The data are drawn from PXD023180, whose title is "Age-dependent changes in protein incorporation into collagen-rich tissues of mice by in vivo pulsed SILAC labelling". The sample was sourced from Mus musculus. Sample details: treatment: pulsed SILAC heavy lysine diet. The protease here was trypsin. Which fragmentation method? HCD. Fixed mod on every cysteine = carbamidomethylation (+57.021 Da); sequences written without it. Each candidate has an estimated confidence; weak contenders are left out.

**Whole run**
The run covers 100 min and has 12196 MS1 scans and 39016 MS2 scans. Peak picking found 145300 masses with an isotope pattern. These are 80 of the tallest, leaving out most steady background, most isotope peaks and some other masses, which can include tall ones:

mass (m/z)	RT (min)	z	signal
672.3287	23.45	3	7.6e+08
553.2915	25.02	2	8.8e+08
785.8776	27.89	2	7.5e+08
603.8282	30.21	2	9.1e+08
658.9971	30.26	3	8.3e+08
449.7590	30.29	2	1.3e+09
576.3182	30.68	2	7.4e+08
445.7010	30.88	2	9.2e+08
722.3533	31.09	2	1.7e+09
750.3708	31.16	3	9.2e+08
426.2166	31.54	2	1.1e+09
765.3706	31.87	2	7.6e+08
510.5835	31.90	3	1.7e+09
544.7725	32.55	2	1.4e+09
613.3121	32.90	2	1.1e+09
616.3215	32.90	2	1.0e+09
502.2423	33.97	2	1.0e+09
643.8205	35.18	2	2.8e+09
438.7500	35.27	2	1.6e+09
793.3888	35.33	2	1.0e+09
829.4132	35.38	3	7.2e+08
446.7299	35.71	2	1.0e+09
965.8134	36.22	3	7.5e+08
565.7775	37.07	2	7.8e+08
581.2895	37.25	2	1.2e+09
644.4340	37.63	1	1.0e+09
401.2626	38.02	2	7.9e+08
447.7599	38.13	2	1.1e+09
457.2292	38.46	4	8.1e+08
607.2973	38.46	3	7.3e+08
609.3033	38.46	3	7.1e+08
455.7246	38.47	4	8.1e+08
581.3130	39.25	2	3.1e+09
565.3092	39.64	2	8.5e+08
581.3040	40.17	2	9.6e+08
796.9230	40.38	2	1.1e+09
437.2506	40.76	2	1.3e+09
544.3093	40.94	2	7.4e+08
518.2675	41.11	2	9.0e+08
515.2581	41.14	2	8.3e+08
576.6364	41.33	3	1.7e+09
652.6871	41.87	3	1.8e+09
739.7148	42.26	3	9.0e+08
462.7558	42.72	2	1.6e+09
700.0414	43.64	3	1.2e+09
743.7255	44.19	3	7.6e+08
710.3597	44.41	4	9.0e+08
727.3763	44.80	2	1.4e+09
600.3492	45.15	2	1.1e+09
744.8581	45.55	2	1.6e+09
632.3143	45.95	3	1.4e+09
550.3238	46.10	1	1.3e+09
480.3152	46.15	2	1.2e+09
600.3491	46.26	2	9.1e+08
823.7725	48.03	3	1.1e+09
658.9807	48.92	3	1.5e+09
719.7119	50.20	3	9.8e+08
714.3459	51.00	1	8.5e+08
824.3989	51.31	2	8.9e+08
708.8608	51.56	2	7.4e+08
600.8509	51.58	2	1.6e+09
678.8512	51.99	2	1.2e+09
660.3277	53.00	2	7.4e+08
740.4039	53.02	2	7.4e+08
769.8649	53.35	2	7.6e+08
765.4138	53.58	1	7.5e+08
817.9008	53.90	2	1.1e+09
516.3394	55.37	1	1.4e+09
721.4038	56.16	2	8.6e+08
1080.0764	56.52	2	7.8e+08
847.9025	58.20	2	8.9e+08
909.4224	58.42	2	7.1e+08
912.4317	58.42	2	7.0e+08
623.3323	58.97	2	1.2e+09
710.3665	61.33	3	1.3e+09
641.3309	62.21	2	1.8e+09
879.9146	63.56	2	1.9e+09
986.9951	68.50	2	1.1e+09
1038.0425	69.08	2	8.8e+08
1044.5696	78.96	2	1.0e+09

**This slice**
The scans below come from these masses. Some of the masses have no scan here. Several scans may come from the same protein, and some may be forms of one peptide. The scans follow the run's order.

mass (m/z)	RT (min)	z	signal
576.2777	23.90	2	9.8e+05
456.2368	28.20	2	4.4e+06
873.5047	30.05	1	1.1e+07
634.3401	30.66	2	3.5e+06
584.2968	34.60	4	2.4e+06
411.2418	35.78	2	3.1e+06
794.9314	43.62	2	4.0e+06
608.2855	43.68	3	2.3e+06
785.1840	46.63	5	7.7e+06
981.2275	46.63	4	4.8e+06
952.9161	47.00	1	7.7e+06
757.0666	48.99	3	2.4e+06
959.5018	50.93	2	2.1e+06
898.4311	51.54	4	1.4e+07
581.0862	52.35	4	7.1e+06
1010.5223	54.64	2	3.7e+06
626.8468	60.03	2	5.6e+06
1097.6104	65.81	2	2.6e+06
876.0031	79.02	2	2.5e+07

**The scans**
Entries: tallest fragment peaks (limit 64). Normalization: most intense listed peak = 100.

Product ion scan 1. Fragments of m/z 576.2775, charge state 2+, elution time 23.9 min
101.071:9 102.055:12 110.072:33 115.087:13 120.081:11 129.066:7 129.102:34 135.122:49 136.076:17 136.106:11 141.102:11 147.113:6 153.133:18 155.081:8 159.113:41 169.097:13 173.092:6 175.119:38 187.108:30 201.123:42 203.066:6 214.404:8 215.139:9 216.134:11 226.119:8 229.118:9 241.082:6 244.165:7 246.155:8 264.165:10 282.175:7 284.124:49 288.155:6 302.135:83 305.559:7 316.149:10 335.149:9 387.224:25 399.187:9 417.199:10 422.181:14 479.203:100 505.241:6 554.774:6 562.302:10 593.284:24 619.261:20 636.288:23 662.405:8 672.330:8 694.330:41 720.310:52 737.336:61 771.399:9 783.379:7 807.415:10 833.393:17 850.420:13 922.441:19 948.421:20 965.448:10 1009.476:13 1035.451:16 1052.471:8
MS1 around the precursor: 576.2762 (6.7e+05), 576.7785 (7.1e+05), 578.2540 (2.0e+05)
Rank 1: VSDITR[Deamidated]GSCR
Estimated confidence: 90%
Source protein: Titin (Ttn, A2ASS6)
What each peak is: 175.12 [y1]; 335.15 [y2]; 422.18 [y3]; 479.20 [y4]; 636.29 [y5]; 737.34 [y6]; 850.42 [y7]; 965.45 [y8]; 1052.47 [y9]; 187.11 [b2]; 302.14 [b3]; 619.26 [y5-NH3]; 720.31 [y6-NH3]; 833.39 [y7-NH3]; 417.20 [y7-NH3^2+]; 948.42 [y8-NH3]; 1035.45 [y9-NH3]; 169.10 [b2-H2O]; 284.12 [b3-H2O]; 159.11 [a2]; 201.12 [internal-DI-CO]; 203.07 [internal-SD]; 215.14 [internal-IT]; 229.12 [internal-DI]; 316.15 [internal-SDI]

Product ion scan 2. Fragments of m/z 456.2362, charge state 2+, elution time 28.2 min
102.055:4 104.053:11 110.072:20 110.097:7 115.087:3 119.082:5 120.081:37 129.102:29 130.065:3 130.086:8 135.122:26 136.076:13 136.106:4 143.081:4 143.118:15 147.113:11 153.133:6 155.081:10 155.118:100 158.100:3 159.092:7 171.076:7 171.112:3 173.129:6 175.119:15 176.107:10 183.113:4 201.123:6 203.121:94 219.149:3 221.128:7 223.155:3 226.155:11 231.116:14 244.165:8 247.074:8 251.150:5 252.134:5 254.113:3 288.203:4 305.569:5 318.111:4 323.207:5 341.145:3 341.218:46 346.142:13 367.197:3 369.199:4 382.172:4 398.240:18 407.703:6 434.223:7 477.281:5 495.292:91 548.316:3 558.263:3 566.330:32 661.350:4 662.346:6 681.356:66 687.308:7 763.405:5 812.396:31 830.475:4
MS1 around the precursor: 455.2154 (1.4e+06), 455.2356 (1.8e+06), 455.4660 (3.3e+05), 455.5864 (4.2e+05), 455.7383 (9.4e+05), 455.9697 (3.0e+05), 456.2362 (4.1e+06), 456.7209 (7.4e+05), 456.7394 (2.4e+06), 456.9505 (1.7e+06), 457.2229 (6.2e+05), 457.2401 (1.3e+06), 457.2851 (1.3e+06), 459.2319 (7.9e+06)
Rank 1: VMDAPGPPK
Estimated confidence: 99%
Source protein: Titin (Ttn, A2ASS6)
What each peak is: 147.11 [y1]; 244.17 [y2]; 341.22 [y3]; 398.24 [y4]; 495.29 [y5]; 566.33 [y6]; 681.36 [y7]; 812.40 [y8]; 231.12 [b2]; 346.14 [b3]; 129.10 [y1-H2O]; 130.09 [y1-NH3]; 226.16 [y2-H2O]; 323.21 [y3-H2O]; 203.12 [a2]; 155.08 [internal-PG]; 247.07 [internal-MD]; 252.13 [internal-PGP]; 318.11 [internal-MDA]; 341.15 [internal-DAPG]; 104.05 [imm M]

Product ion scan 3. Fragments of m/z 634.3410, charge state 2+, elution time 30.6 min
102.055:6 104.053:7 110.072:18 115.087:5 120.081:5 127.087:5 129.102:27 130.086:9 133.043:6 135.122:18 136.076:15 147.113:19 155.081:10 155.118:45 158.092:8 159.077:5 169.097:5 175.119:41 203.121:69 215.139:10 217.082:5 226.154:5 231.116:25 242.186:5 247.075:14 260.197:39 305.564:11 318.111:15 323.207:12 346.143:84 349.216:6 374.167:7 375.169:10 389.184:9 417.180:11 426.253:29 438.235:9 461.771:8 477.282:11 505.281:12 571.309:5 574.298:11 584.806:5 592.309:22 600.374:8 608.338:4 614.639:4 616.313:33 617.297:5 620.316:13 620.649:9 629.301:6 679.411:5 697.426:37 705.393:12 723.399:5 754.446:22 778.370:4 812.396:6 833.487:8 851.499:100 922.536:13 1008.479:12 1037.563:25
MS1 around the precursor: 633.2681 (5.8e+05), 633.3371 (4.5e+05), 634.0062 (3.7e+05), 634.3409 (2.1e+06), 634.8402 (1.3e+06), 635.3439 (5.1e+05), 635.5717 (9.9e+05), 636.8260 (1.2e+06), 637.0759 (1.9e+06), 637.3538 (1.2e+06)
Compared with scan 2, this peptide measures about 356.21 Da heavier. Recurring here: scan 2's b2, b3 and y1. Shifted by that mass: scan 2's y2 to 600.37 (y5 here), y3 to 697.43 (y6 here), y4 to 754.45 (y7 here), y5 to 851.50 (y8 here), y6 to 922.54 (y9 here).
Rank 1: VMDAPGPPKDLK
Estimated confidence: 99%
Source protein: Titin (Ttn, A2ASS6)
What each peak is: 147.11 [y1]; 260.20 [y2]; 600.37 [y5]; 697.43 [y6]; 349.22 [y6^2+]; 754.45 [y7]; 851.50 [y8]; 426.25 [y8^2+]; 922.54 [y9]; 461.77 [y9^2+]; 1037.56 [y10]; 584.81 [y11^2+]; 231.12 [b2]; 346.14 [b3]; 417.18 [b4]; 1008.48 [b10]; 129.10 [y1-H2O]; 130.09 [y1-NH3]; 242.19 [y2-H2O]; 679.41 [y6-H2O]; 833.49 [y8-H2O]; 203.12 [a2]; 389.18 [a4]; 127.09 [internal-PG-CO]; 155.08 [internal-PG]; 169.10 [internal-AP]; 226.15 [internal-PK]; 247.08 [internal-MD]; 318.11 [internal-MDA]; 323.21 [internal-PPK]; 438.24 [internal-PPKD]; 477.28 [internal-PGPPK]; 592.31 [internal-PGPPKD]; 104.05 [imm M]

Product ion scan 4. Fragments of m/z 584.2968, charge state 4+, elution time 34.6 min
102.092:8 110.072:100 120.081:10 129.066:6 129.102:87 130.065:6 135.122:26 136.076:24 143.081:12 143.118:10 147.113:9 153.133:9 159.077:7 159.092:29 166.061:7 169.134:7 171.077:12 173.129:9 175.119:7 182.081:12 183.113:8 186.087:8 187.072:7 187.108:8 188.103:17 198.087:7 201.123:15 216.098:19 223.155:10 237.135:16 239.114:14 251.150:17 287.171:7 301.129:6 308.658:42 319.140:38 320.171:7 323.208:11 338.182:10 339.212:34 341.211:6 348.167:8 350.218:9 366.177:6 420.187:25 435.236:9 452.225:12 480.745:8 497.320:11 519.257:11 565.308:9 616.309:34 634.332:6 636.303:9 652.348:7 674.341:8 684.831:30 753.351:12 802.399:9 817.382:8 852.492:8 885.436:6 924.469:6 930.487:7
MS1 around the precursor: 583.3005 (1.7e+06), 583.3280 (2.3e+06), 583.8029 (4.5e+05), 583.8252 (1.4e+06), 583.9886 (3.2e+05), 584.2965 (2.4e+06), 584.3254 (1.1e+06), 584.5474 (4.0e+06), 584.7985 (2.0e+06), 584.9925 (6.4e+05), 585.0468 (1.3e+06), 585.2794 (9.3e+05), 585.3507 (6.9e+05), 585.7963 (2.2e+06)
Rank 1: NTVHLSWKPPKNDGGSPVTHY
Estimated confidence: 99%
Source protein: Titin (Ttn, A2ASS6)
What each peak is: 182.08 [y1]; 319.14 [y2]; 420.19 [y3]; 519.26 [y4]; 616.31 [y5]; 308.66 [y5^2+]; 817.38 [y8]; 636.30 [y12^2+]; 684.83 [y13^2+]; 885.44 [y16^2+]; 216.10 [b2]; 452.23 [b4]; 565.31 [b5]; 301.13 [y2-H2O]; 198.09 [b2-H2O]; 634.33 [b6-H2O]; 188.10 [a2]; 287.17 [a3]; 173.13 [internal-TV-CO]; 183.11 [internal-TV-H2O]; 201.12 [internal-TV]; 223.16 [internal-HL-CO]; 237.14 [internal-VH]; 239.11 [internal-TH]; 251.15 [internal-HL]; 320.17 [internal-TVH-H2O]; 323.21 [internal-KPP]; 338.18 [internal-TVH]; 350.22 [internal-VHL]; 435.24 [internal-PVTH]; 110.07 [imm H]; 136.08 [imm Y]; 159.09 [imm W]

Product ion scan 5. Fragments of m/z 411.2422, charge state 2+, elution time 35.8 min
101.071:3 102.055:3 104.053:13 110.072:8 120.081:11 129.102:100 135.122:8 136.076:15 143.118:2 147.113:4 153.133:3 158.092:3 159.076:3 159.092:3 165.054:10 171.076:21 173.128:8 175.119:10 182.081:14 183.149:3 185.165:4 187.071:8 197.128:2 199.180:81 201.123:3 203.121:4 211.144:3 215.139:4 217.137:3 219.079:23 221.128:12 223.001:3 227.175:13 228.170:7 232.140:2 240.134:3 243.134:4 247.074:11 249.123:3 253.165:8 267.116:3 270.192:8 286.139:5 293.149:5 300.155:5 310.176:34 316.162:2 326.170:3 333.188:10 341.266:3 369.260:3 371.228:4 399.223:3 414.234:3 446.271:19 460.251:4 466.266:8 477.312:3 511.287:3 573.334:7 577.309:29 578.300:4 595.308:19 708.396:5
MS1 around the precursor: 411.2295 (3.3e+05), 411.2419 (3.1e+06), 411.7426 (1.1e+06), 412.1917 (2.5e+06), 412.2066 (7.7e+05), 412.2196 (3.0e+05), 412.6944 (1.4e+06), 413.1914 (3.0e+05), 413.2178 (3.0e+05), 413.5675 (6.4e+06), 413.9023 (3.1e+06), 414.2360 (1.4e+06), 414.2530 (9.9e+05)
Rank 1: LIEGVKY
Estimated confidence: 98%
Source protein: Titin (Ttn, A2ASS6)
What each peak is: 182.08 [y1]; 310.18 [y2]; 466.27 [y4]; 595.31 [y5]; 708.40 [y6]; 227.18 [b2]; 293.15 [y2-NH3]; 199.18 [a2]; 286.14 [internal-EGV]; 300.16 [internal-IEG]; 399.22 [internal-IEGV]; 414.23 [internal-EGVK]; 102.06 [imm E]; 136.08 [imm Y]

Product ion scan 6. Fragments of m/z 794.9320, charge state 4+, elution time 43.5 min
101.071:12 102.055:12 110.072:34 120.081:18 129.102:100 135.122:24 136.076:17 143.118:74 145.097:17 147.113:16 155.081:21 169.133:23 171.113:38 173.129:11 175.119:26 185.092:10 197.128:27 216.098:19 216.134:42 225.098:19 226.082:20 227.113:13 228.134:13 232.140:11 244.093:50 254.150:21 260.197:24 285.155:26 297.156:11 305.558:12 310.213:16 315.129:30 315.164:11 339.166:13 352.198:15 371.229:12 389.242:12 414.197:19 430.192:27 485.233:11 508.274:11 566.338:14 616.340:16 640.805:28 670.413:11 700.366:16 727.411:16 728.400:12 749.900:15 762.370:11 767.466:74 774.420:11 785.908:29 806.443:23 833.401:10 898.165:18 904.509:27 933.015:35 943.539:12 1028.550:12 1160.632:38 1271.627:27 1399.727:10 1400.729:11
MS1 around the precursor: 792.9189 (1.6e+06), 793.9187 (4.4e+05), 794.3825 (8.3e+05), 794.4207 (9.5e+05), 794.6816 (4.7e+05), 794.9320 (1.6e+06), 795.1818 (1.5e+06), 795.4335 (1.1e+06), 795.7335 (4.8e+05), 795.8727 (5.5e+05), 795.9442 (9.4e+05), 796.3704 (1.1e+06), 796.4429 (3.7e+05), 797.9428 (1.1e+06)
Rank 1: AVNEAGVSKPSATVGPVIVKDQTCPPAIELK picked at isotope +1
Estimated confidence: 99%
Source protein: Titin (Ttn, A2ASS6)
What each peak is: 147.11 [y1]; 260.20 [y2]; 389.24 [y3]; 670.41 [y6]; 767.47 [y7]; 1028.55 [y9]; 1271.63 [y11]; 1399.73 [y12]; 700.37 [y12^2+]; 749.90 [y13^2+]; 806.44 [y14^2+]; 904.51 [y16^2+]; 933.02 [y17^2+]; 1160.63 [y22^2+]; 171.11 [b2]; 285.16 [b3]; 414.20 [b4]; 485.23 [b5]; 129.10 [y1-H2O]; 371.23 [y3-H2O]; 143.12 [a2]; 228.13 [internal-AGV]; 254.15 [internal-VGP]; 310.21 [internal-PVI]; 315.13 [internal-NEA]; 315.16 [internal-AGVS]; 508.27 [internal-PPAIE]; 101.07 [imm Q]; 102.06 [imm E]; 1400.73 [y12 iso1]

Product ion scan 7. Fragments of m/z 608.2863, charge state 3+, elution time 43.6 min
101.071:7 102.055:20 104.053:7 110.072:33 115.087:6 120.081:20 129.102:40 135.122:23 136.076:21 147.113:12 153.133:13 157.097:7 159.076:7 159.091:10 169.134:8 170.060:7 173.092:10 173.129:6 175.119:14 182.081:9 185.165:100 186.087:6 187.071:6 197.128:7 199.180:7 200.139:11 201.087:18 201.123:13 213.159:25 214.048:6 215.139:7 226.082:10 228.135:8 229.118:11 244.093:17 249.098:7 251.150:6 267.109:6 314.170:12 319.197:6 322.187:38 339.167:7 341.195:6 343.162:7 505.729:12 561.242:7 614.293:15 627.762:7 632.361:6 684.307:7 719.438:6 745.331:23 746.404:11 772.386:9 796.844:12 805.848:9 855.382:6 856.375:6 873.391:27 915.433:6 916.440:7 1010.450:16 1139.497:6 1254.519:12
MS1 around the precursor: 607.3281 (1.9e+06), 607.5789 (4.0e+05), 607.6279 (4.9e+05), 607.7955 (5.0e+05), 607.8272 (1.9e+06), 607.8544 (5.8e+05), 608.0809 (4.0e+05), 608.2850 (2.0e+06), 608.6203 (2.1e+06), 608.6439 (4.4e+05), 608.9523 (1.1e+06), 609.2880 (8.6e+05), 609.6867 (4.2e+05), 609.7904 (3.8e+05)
Rank 1: LVENLDEHQMYEFR
Estimated confidence: 99%
Source protein: Titin (Ttn, A2ASS6)
What each peak is: 175.12 [y1]; 322.19 [y2]; 614.29 [y4]; 745.33 [y5]; 873.39 [y6]; 1010.45 [y7]; 505.73 [y7^2+]; 1139.50 [y8]; 1254.52 [y9]; 627.76 [y9^2+]; 684.31 [y10^2+]; 805.85 [y12^2+]; 855.38 [y13^2+]; 213.16 [b2]; 561.24 [y8-H2O^2+]; 796.84 [y12-H2O^2+]; 185.17 [a2]; 200.14 [internal-NL-CO]; 201.12 [internal-VE-CO]; 226.08 [internal-EN-H2O]; 228.14 [internal-NL]; 229.12 [internal-VE]; 244.09 [internal-EN]; 249.10 [internal-EH-H2O]; 267.11 [internal-EH]; 343.16 [internal-VEN]; 101.07 [imm Q]; 102.06 [imm E]; 104.05 [imm M]; 110.07 [imm H]; 120.08 [imm F]; 136.08 [imm Y]

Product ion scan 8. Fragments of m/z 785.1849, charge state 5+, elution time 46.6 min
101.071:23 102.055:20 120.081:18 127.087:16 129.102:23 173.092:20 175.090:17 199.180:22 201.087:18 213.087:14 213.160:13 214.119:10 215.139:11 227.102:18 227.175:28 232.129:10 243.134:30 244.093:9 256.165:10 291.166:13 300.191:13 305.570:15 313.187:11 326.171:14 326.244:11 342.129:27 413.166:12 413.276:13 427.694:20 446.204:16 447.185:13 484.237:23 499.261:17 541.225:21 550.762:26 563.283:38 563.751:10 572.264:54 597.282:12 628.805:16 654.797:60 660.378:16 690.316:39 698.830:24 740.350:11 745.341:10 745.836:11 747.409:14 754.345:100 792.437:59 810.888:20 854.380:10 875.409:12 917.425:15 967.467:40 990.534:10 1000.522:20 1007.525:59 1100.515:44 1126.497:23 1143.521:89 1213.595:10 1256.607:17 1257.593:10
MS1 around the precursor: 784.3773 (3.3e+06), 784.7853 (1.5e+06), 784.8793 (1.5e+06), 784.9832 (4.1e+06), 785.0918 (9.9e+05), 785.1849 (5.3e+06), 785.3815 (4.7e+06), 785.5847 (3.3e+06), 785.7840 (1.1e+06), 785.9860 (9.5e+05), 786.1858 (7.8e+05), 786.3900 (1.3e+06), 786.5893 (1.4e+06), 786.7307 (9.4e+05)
Rank 1: AMKDGVHDIPEDAQLETAENSSVIIIPECTRAHSGK picked at isotope +3
Estimated confidence: 70%
Other contenders: AMKDGVHDIPEDAQLETAEN[Deamidated]SSVIIIPECTRAHSGK picked at isotope +2, probability 20%
Either deamidation, or the instrument picked a heavier isotope.
Source protein: Titin (Ttn, A2ASS6)
What each peak is under the best match: 291.17 [y3]; 499.26 [y5]; 446.20 [b4]; 854.38 [b8]; 427.69 [b8^2+]; 967.47 [b9]; 484.24 [b9^2+]; 597.28 [b11^2+]; 654.80 [b12^2+]; 690.32 [b13^2+]; 754.35 [b14^2+]; 810.89 [b15^2+]; 875.41 [b16^2+]; 129.10 [y1-H2O]; 745.34 [b14-H2O^2+]; 745.84 [b14-NH3^2+]; 917.43 [b17-NH3^2+]; 175.09 [a2]; 300.19 [internal-SVI]; 313.19 [internal-AQL]; 326.17 [internal-DIP]; 326.24 [internal-VII]; 342.13 [internal-PED]; 413.17 [internal-PEDA]; 413.28 [internal-SVII]; 541.23 [internal-PEDAQ]; 101.07 [imm Q]; 102.06 [imm E]

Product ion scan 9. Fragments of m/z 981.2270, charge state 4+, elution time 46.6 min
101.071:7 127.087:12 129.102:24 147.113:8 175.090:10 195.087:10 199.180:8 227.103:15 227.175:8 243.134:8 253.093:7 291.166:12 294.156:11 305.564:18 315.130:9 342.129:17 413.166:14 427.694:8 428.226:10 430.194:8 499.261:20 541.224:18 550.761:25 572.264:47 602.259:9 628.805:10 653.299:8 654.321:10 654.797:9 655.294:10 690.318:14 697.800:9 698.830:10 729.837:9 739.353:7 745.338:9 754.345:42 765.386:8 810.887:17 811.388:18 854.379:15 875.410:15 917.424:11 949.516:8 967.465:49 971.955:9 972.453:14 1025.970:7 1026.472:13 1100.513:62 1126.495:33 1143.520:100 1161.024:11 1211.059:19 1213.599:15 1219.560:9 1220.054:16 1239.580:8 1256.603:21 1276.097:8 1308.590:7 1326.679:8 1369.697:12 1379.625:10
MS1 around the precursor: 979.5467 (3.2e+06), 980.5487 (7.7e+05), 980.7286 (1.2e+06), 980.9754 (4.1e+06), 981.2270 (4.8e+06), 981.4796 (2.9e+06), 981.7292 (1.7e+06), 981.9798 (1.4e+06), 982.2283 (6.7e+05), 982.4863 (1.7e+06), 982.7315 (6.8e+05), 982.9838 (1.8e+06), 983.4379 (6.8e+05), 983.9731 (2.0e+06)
Rank 1: AMKDGVHDIPEDAQLETAENSSVIIIPECTRAHSGK picked at isotope +3
Estimated confidence: 50%
Other contenders: AMKDGVHDIPEDAQLETAEN[Deamidated]SSVIIIPECTRAHSGK picked at isotope +2, probability 35%
Either deamidation, or the instrument picked a heavier isotope.
Source protein: Titin (Ttn, A2ASS6)
What each peak is under the best match: 147.11 [y1]; 291.17 [y3]; 428.23 [y4]; 499.26 [y5]; 739.35 [b7]; 854.38 [b8]; 427.69 [b8^2+]; 967.47 [b9]; 1308.59 [b12]; 654.80 [b12^2+]; 1379.63 [b13]; 690.32 [b13^2+]; 754.35 [b14^2+]; 810.89 [b15^2+]; 875.41 [b16^2+]; 1025.97 [b19^2+]; 1219.56 [b23^2+]; 1276.10 [b24^2+]; 129.10 [y1-H2O]; 745.34 [b14-H2O^2+]; 917.42 [b17-NH3^2+]; 1161.02 [b22-H2O^2+]; 175.09 [a2]; 294.16 [internal-GVH]; 315.13 [internal-DAQ]; 342.13 [internal-PED]; 413.17 [internal-PEDA]; 541.22 [internal-PEDAQ]; 101.07 [imm Q]; 655.29 [b12^2+ iso1]; 811.39 [b15^2+ iso1]; 1026.47 [b19^2+ iso1]; 1220.05 [b23^2+ iso1]

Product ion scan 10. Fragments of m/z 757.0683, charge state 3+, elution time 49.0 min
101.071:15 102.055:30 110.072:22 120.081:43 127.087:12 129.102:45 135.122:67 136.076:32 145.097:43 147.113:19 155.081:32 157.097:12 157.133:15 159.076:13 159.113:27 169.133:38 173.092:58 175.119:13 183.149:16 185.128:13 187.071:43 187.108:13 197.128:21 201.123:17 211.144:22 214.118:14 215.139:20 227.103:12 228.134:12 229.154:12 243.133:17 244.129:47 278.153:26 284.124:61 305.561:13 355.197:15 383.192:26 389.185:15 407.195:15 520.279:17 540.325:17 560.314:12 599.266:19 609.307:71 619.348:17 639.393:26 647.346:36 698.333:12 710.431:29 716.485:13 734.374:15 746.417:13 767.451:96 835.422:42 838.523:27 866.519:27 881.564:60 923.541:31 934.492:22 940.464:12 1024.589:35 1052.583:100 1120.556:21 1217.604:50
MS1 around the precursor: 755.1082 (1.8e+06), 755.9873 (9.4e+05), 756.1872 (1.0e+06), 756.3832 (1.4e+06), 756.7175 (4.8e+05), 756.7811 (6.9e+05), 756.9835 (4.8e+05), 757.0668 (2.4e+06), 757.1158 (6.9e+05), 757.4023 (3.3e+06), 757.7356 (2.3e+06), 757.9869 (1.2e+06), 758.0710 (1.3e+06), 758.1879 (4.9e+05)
Rank 1: VRAVNVAGVGEPGEVTDVIEMK
Estimated confidence: 99%
Source protein: Titin (Ttn, A2ASS6)
What each peak is: 147.11 [y1]; 278.15 [y2]; 407.20 [y3]; 520.28 [y4]; 619.35 [y5]; 734.37 [y6]; 835.42 [y7]; 934.49 [y8]; 1120.56 [y10]; 1217.60 [y11]; 609.31 [y11^2+]; 540.33 [b5]; 639.39 [b6]; 710.43 [b7]; 767.45 [b8]; 866.52 [b9]; 923.54 [b10]; 1052.58 [b11]; 129.10 [y1-H2O]; 389.19 [y3-H2O]; 120.08 [b2-NH3^2+]; 838.52 [a9]; 1024.59 [a11]; 214.12 [internal-GVG]; 228.13 [internal-VAG]; 284.12 [internal-GEP]; 383.19 [internal-VGEP]; 599.27 [internal-PGEVTD]; 102.06 [imm E]

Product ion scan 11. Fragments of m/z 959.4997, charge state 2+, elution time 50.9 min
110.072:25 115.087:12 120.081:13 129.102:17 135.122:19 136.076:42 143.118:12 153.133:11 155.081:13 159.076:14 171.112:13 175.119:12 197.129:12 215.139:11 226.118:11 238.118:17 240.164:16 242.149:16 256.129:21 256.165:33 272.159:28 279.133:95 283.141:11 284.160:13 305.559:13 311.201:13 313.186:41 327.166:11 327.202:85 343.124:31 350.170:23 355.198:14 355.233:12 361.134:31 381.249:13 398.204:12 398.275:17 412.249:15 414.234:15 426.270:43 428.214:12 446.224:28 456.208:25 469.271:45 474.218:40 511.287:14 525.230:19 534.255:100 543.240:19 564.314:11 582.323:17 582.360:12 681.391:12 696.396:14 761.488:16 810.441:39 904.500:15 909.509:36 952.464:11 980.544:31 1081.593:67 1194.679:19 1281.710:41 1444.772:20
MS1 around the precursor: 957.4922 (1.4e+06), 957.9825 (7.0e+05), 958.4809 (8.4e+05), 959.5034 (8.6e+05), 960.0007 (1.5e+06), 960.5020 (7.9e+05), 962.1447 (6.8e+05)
Rank 1: SDTGLYSITAVNNLGTASK[Label:13C(6)]
Estimated confidence: 99%
Source protein: Titin (Ttn, A2ASS6)
What each peak is: 153.13 [y1]; 240.16 [y2]; 311.20 [y3]; 412.25 [y4]; 469.27 [y5]; 582.36 [y6]; 696.40 [y7]; 810.44 [y8]; 909.51 [y9]; 980.54 [y10]; 1081.59 [y11]; 1194.68 [y12]; 1281.71 [y13]; 1444.77 [y14]; 361.13 [b4]; 474.22 [b5]; 135.12 [y1-H2O]; 343.12 [b4-H2O]; 456.21 [b5-H2O]; 446.22 [a5]; 272.16 [internal-TGL]; 136.08 [imm Y]

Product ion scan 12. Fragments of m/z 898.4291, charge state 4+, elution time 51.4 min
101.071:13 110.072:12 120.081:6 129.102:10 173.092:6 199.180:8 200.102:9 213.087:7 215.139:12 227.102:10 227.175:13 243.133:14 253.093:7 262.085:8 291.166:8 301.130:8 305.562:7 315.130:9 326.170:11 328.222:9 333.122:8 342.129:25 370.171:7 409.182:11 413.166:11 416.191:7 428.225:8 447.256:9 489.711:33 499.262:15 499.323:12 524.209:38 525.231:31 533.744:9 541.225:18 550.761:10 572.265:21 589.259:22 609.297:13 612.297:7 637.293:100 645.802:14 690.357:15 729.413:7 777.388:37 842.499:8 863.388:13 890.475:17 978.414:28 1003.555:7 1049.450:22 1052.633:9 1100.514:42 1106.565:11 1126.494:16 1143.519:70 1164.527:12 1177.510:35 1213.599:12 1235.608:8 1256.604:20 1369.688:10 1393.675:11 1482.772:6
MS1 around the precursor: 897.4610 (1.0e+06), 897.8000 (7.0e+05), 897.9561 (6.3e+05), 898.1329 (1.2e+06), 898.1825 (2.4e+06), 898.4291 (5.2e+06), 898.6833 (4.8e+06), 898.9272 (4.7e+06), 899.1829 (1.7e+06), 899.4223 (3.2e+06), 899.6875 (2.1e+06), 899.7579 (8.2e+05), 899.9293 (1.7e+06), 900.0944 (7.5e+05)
Rank 1: DGVHDIPEDAQLETAEN[Deamidated]SSVIIIPECTRAHSGK picked at isotope +1
Estimated confidence: 70%
Other contenders: DGVHDIPEDAQLETAENSSVIIIPECTRAHSGK picked at isotope +2, probability 20%
Either deamidation, or the instrument picked a heavier isotope.
Source protein: Titin (Ttn, A2ASS6)
What each peak is under the best match: 291.17 [y3]; 428.23 [y4]; 499.26 [y5]; 409.18 [b4]; 524.21 [b5]; 637.29 [b6]; 863.39 [b8]; 978.41 [b9]; 489.71 [b9^2+]; 1049.45 [b10]; 525.23 [b10^2+]; 1177.51 [b11]; 589.26 [b11^2+]; 645.80 [b12^2+]; 1100.51 [b30^3+]; 129.10 [y1-H2O]; 609.30 [a6]; 173.09 [internal-TA]; 199.18 [internal-II-CO]; 200.10 [internal-AQ]; 215.14 [internal-LE-CO]; 227.10 [internal-PE]; 227.18 [internal-II]; 243.13 [internal-LE]; 253.09 [internal-HD]; 262.09 [internal-CT]; 315.13 [internal-DAQ]; 326.17 [internal-DIP]; 342.13 [internal-PED]; 413.17 [internal-PEDA]; 541.23 [internal-PEDAQ]; 101.07 [imm Q]; 110.07 [imm H]

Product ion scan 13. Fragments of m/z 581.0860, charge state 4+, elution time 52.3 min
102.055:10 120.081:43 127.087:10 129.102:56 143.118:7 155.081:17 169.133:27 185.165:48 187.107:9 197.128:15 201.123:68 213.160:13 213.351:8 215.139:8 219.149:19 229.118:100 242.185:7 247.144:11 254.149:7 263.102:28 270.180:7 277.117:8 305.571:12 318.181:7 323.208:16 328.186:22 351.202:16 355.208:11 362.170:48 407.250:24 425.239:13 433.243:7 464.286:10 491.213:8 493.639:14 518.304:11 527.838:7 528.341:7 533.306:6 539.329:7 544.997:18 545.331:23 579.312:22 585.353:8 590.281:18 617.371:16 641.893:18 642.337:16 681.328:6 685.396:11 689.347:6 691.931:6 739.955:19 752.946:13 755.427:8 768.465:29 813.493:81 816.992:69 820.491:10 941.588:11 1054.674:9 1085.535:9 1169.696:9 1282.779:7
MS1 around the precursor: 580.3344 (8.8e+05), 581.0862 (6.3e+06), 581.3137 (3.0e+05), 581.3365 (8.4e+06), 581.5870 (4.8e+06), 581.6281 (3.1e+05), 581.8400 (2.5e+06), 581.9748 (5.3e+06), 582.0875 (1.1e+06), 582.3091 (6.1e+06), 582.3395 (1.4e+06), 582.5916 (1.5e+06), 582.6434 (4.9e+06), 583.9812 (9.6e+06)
Rank 1: VEVFDVPGPVLDLKPVVTNRK
Estimated confidence: 99%
Source protein: Titin (Ttn, A2ASS6)
What each peak is: 518.30 [y4]; 617.37 [y5]; 813.49 [y7]; 407.25 [y7^2+]; 941.59 [y8]; 1054.67 [y9]; 527.84 [y9^2+]; 1169.70 [y10]; 585.35 [y10^2+]; 1282.78 [y11]; 641.89 [y11^2+]; 739.96 [y13^2+]; 493.64 [y13^3+]; 768.47 [y14^2+]; 816.99 [y15^2+]; 545.00 [y15^3+]; 229.12 [b2]; 328.19 [b3]; 590.28 [b5]; 689.35 [b6]; 129.10 [y1-H2O]; 201.12 [a2]; 127.09 [internal-PG-CO]; 155.08 [internal-PG]; 169.13 [internal-VP-CO]; 185.17 [internal-VL-CO]; 197.13 [internal-VP]; 213.16 [internal-VL]; 219.15 [internal-VF-CO]; 242.19 [internal-LK]; 247.14 [internal-VF]; 254.15 [internal-VPG]; 263.10 [internal-FD]; 351.20 [internal-VPGP]; 362.17 [internal-VFD]; 425.24 [internal-PVLD]; 464.29 [internal-PGPVL]; 491.21 [internal-EVFD]; 579.31 [internal-PGPVLD]; 102.06 [imm E]; 120.08 [imm F]; 528.34 [y9^2+ iso1]; 545.33 [y15^3+ iso1]

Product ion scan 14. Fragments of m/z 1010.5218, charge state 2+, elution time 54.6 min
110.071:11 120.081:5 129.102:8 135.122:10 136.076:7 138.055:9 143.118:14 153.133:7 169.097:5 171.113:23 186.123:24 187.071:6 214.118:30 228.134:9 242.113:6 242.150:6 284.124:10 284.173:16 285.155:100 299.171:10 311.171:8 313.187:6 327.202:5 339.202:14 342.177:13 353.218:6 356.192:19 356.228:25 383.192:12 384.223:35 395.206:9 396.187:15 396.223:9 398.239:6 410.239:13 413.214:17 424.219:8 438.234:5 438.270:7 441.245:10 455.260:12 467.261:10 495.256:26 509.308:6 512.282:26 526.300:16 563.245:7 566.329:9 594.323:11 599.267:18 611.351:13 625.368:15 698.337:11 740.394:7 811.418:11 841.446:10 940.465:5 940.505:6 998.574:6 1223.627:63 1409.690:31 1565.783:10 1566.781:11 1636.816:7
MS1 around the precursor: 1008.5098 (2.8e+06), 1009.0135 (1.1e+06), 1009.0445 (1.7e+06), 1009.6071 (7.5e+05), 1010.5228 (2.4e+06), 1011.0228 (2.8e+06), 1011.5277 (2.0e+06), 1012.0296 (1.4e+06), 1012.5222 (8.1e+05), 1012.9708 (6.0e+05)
Rank 1: AVNVAGVGEPGEVTDVIEMK[Label:13C(6)]
Estimated confidence: 99%
Source protein: Titin (Ttn, A2ASS6)
What each peak is: 153.13 [y1]; 284.17 [y2]; 413.21 [y3]; 526.30 [y4]; 625.37 [y5]; 740.39 [y6]; 841.45 [y7]; 940.51 [y8]; 1223.63 [y11]; 1409.69 [y13]; 1565.78 [y15]; 1636.82 [y16]; 171.11 [b2]; 285.16 [b3]; 384.22 [b4]; 455.26 [b5]; 512.28 [b6]; 611.35 [b7]; 135.12 [y1-H2O]; 395.21 [y3-H2O]; 396.19 [y3-NH3]; 438.23 [b5-NH3]; 495.26 [b6-NH3]; 594.32 [b7-NH3]; 143.12 [a2]; 356.23 [a4]; 186.12 [internal-VN-CO]; 187.07 [internal-GE]; 214.12 [internal-VN]; 228.13 [internal-VAG]; 284.12 [internal-GEP]; 313.19 [internal-VNV]; 327.20 [internal-VAGV]; 342.18 [internal-NVAG]; 383.19 [internal-VGEP]; 599.27 [internal-PGEVTD]; 1566.78 [y15 iso1]

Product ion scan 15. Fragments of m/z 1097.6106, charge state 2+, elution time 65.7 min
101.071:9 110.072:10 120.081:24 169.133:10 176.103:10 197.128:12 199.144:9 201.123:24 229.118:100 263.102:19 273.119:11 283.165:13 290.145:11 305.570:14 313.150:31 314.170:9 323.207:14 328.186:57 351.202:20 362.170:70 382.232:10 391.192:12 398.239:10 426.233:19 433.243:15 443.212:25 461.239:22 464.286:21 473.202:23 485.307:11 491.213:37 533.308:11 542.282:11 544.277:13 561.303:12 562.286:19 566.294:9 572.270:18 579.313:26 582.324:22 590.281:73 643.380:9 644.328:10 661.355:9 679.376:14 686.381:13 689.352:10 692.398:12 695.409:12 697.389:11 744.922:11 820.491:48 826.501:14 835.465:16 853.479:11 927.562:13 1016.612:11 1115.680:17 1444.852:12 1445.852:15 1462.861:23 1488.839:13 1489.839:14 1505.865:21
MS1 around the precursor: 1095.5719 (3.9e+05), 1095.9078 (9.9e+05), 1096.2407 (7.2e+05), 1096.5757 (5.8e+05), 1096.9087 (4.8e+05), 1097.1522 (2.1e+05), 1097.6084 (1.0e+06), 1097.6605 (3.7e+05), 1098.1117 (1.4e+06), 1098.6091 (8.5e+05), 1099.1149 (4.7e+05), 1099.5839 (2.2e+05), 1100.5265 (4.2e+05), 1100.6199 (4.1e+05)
Rank 1: VEVFDVPGPVLDLKPVVTNR[Deamidated]
Estimated confidence: 35%
Source protein: Titin (Ttn, A2ASS6), if the peptide is right
What each peak is: 176.10 [y1]; 290.15 [y2]; 391.19 [y3]; 686.38 [y6]; 927.56 [y8]; 1505.87 [y14]; 229.12 [b2]; 328.19 [b3]; 590.28 [b5]; 689.35 [b6]; 273.12 [y2-NH3]; 1488.84 [y14-NH3]; 744.92 [y14-NH3^2+]; 572.27 [b5-H2O]; 201.12 [a2]; 562.29 [a5]; 661.36 [a6]; 351.20 [internal-VPGP]; 362.17 [internal-VFD]; 461.24 [internal-VFDV]; 464.29 [internal-PGPVL]; 491.21 [internal-EVFD]; 579.31 [internal-PGPVLD]; 120.08 [imm F]; 1489.84 [y14-NH3 iso1]

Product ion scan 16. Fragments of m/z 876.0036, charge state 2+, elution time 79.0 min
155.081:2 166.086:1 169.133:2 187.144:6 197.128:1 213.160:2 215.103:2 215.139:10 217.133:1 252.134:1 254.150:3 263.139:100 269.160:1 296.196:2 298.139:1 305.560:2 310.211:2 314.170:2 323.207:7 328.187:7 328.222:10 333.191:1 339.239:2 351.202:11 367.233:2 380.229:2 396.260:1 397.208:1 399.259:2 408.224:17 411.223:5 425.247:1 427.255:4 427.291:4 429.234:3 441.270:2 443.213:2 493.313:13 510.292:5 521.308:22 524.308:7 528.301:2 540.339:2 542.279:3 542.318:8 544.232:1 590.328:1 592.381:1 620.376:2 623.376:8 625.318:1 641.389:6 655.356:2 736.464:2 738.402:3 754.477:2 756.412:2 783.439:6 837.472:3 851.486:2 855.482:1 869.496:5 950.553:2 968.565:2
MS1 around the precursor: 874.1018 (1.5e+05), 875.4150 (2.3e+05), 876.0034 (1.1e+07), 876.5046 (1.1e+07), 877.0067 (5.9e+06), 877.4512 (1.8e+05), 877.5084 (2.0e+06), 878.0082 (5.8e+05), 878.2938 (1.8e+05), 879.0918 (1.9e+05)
Rank 1: TIIVDVLDVPGPVGIPF
Estimated confidence: 99%
Source protein: Titin (Ttn, A2ASS6)
What each peak is: 166.09 [y1]; 263.14 [y2]; 783.44 [y8]; 215.14 [b2]; 328.22 [b3]; 427.29 [b4]; 542.32 [b5]; 641.39 [b6]; 754.48 [b7]; 869.50 [b8]; 968.57 [b9]; 197.13 [b2-H2O]; 310.21 [b3-H2O]; 524.31 [b5-H2O]; 623.38 [b6-H2O]; 736.46 [b7-H2O]; 851.49 [b8-H2O]; 950.55 [b9-H2O]; 187.14 [a2]; 155.08 [internal-PG]; 213.16 [internal-IV]; 215.10 [internal-VD]; 252.13 [internal-PGP]; 254.15 [internal-VPG]; 314.17 [internal-VDV]; 328.19 [internal-IVD]; 351.20 [internal-VPGP]; 367.23 [internal-PVGI]; 408.22 [internal-PGPVG]; 427.26 [internal-IVDV]; 441.27 [internal-IIVD]; 443.21 [internal-DVLD]; 521.31 [internal-PGPVGI]

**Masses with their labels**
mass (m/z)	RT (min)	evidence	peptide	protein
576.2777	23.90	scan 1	VSDITR[Deamidated]GSCR	Ttn
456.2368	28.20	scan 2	VMDAPGPPK	Ttn
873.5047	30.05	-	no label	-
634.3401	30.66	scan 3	VMDAPGPPKDLK	Ttn
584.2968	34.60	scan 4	NTVHLSWKPPKNDGGSPVTHY	Ttn
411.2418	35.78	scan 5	LIEGVKY	Ttn
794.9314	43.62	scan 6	AVNEAGVSKPSATVGPVIVKDQTCPPAIELK picked at isotope +1	Ttn
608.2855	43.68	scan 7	LVENLDEHQMYEFR	Ttn
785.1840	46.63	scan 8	AMKDGVHDIPEDAQLETAENSSVIIIPECTRAHSGK picked at isotope +3 (uncertain)	Ttn
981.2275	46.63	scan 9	AMKDGVHDIPEDAQLETAENSSVIIIPECTRAHSGK picked at isotope +3 (uncertain)	Ttn
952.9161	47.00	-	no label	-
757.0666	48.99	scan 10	VRAVNVAGVGEPGEVTDVIEMK	Ttn
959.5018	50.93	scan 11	SDTGLYSITAVNNLGTASK[Label:13C(6)]	Ttn
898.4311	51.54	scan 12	DGVHDIPEDAQLETAEN[Deamidated]SSVIIIPECTRAHSGK picked at isotope +1 (uncertain)	Ttn
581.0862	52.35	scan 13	VEVFDVPGPVLDLKPVVTNRK	Ttn
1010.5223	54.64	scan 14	AVNVAGVGEPGEVTDVIEMK[Label:13C(6)]	Ttn
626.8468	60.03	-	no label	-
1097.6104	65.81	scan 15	VEVFDVPGPVLDLKPVVTNR[Deamidated] (only a guess)	Ttn, if the peptide is right
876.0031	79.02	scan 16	TIIVDVLDVPGPVGIPF	Ttn

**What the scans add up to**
- Scans 1, 2, 3, 4, 5, 6, 7, 8, 9, 10, 11, 12, 13, 14 and 16: 14 peptides of Titin (Ttn, A2ASS6). These scans cover residues 16980-17000, 17144-17157, 17457-17463, 17642-17677, 17697-17718, 17815-17835, 17882-17912, 17978-17996, 18284-18305 and 18396-18412 of its 35213 residues. Scan 15 may belong here too.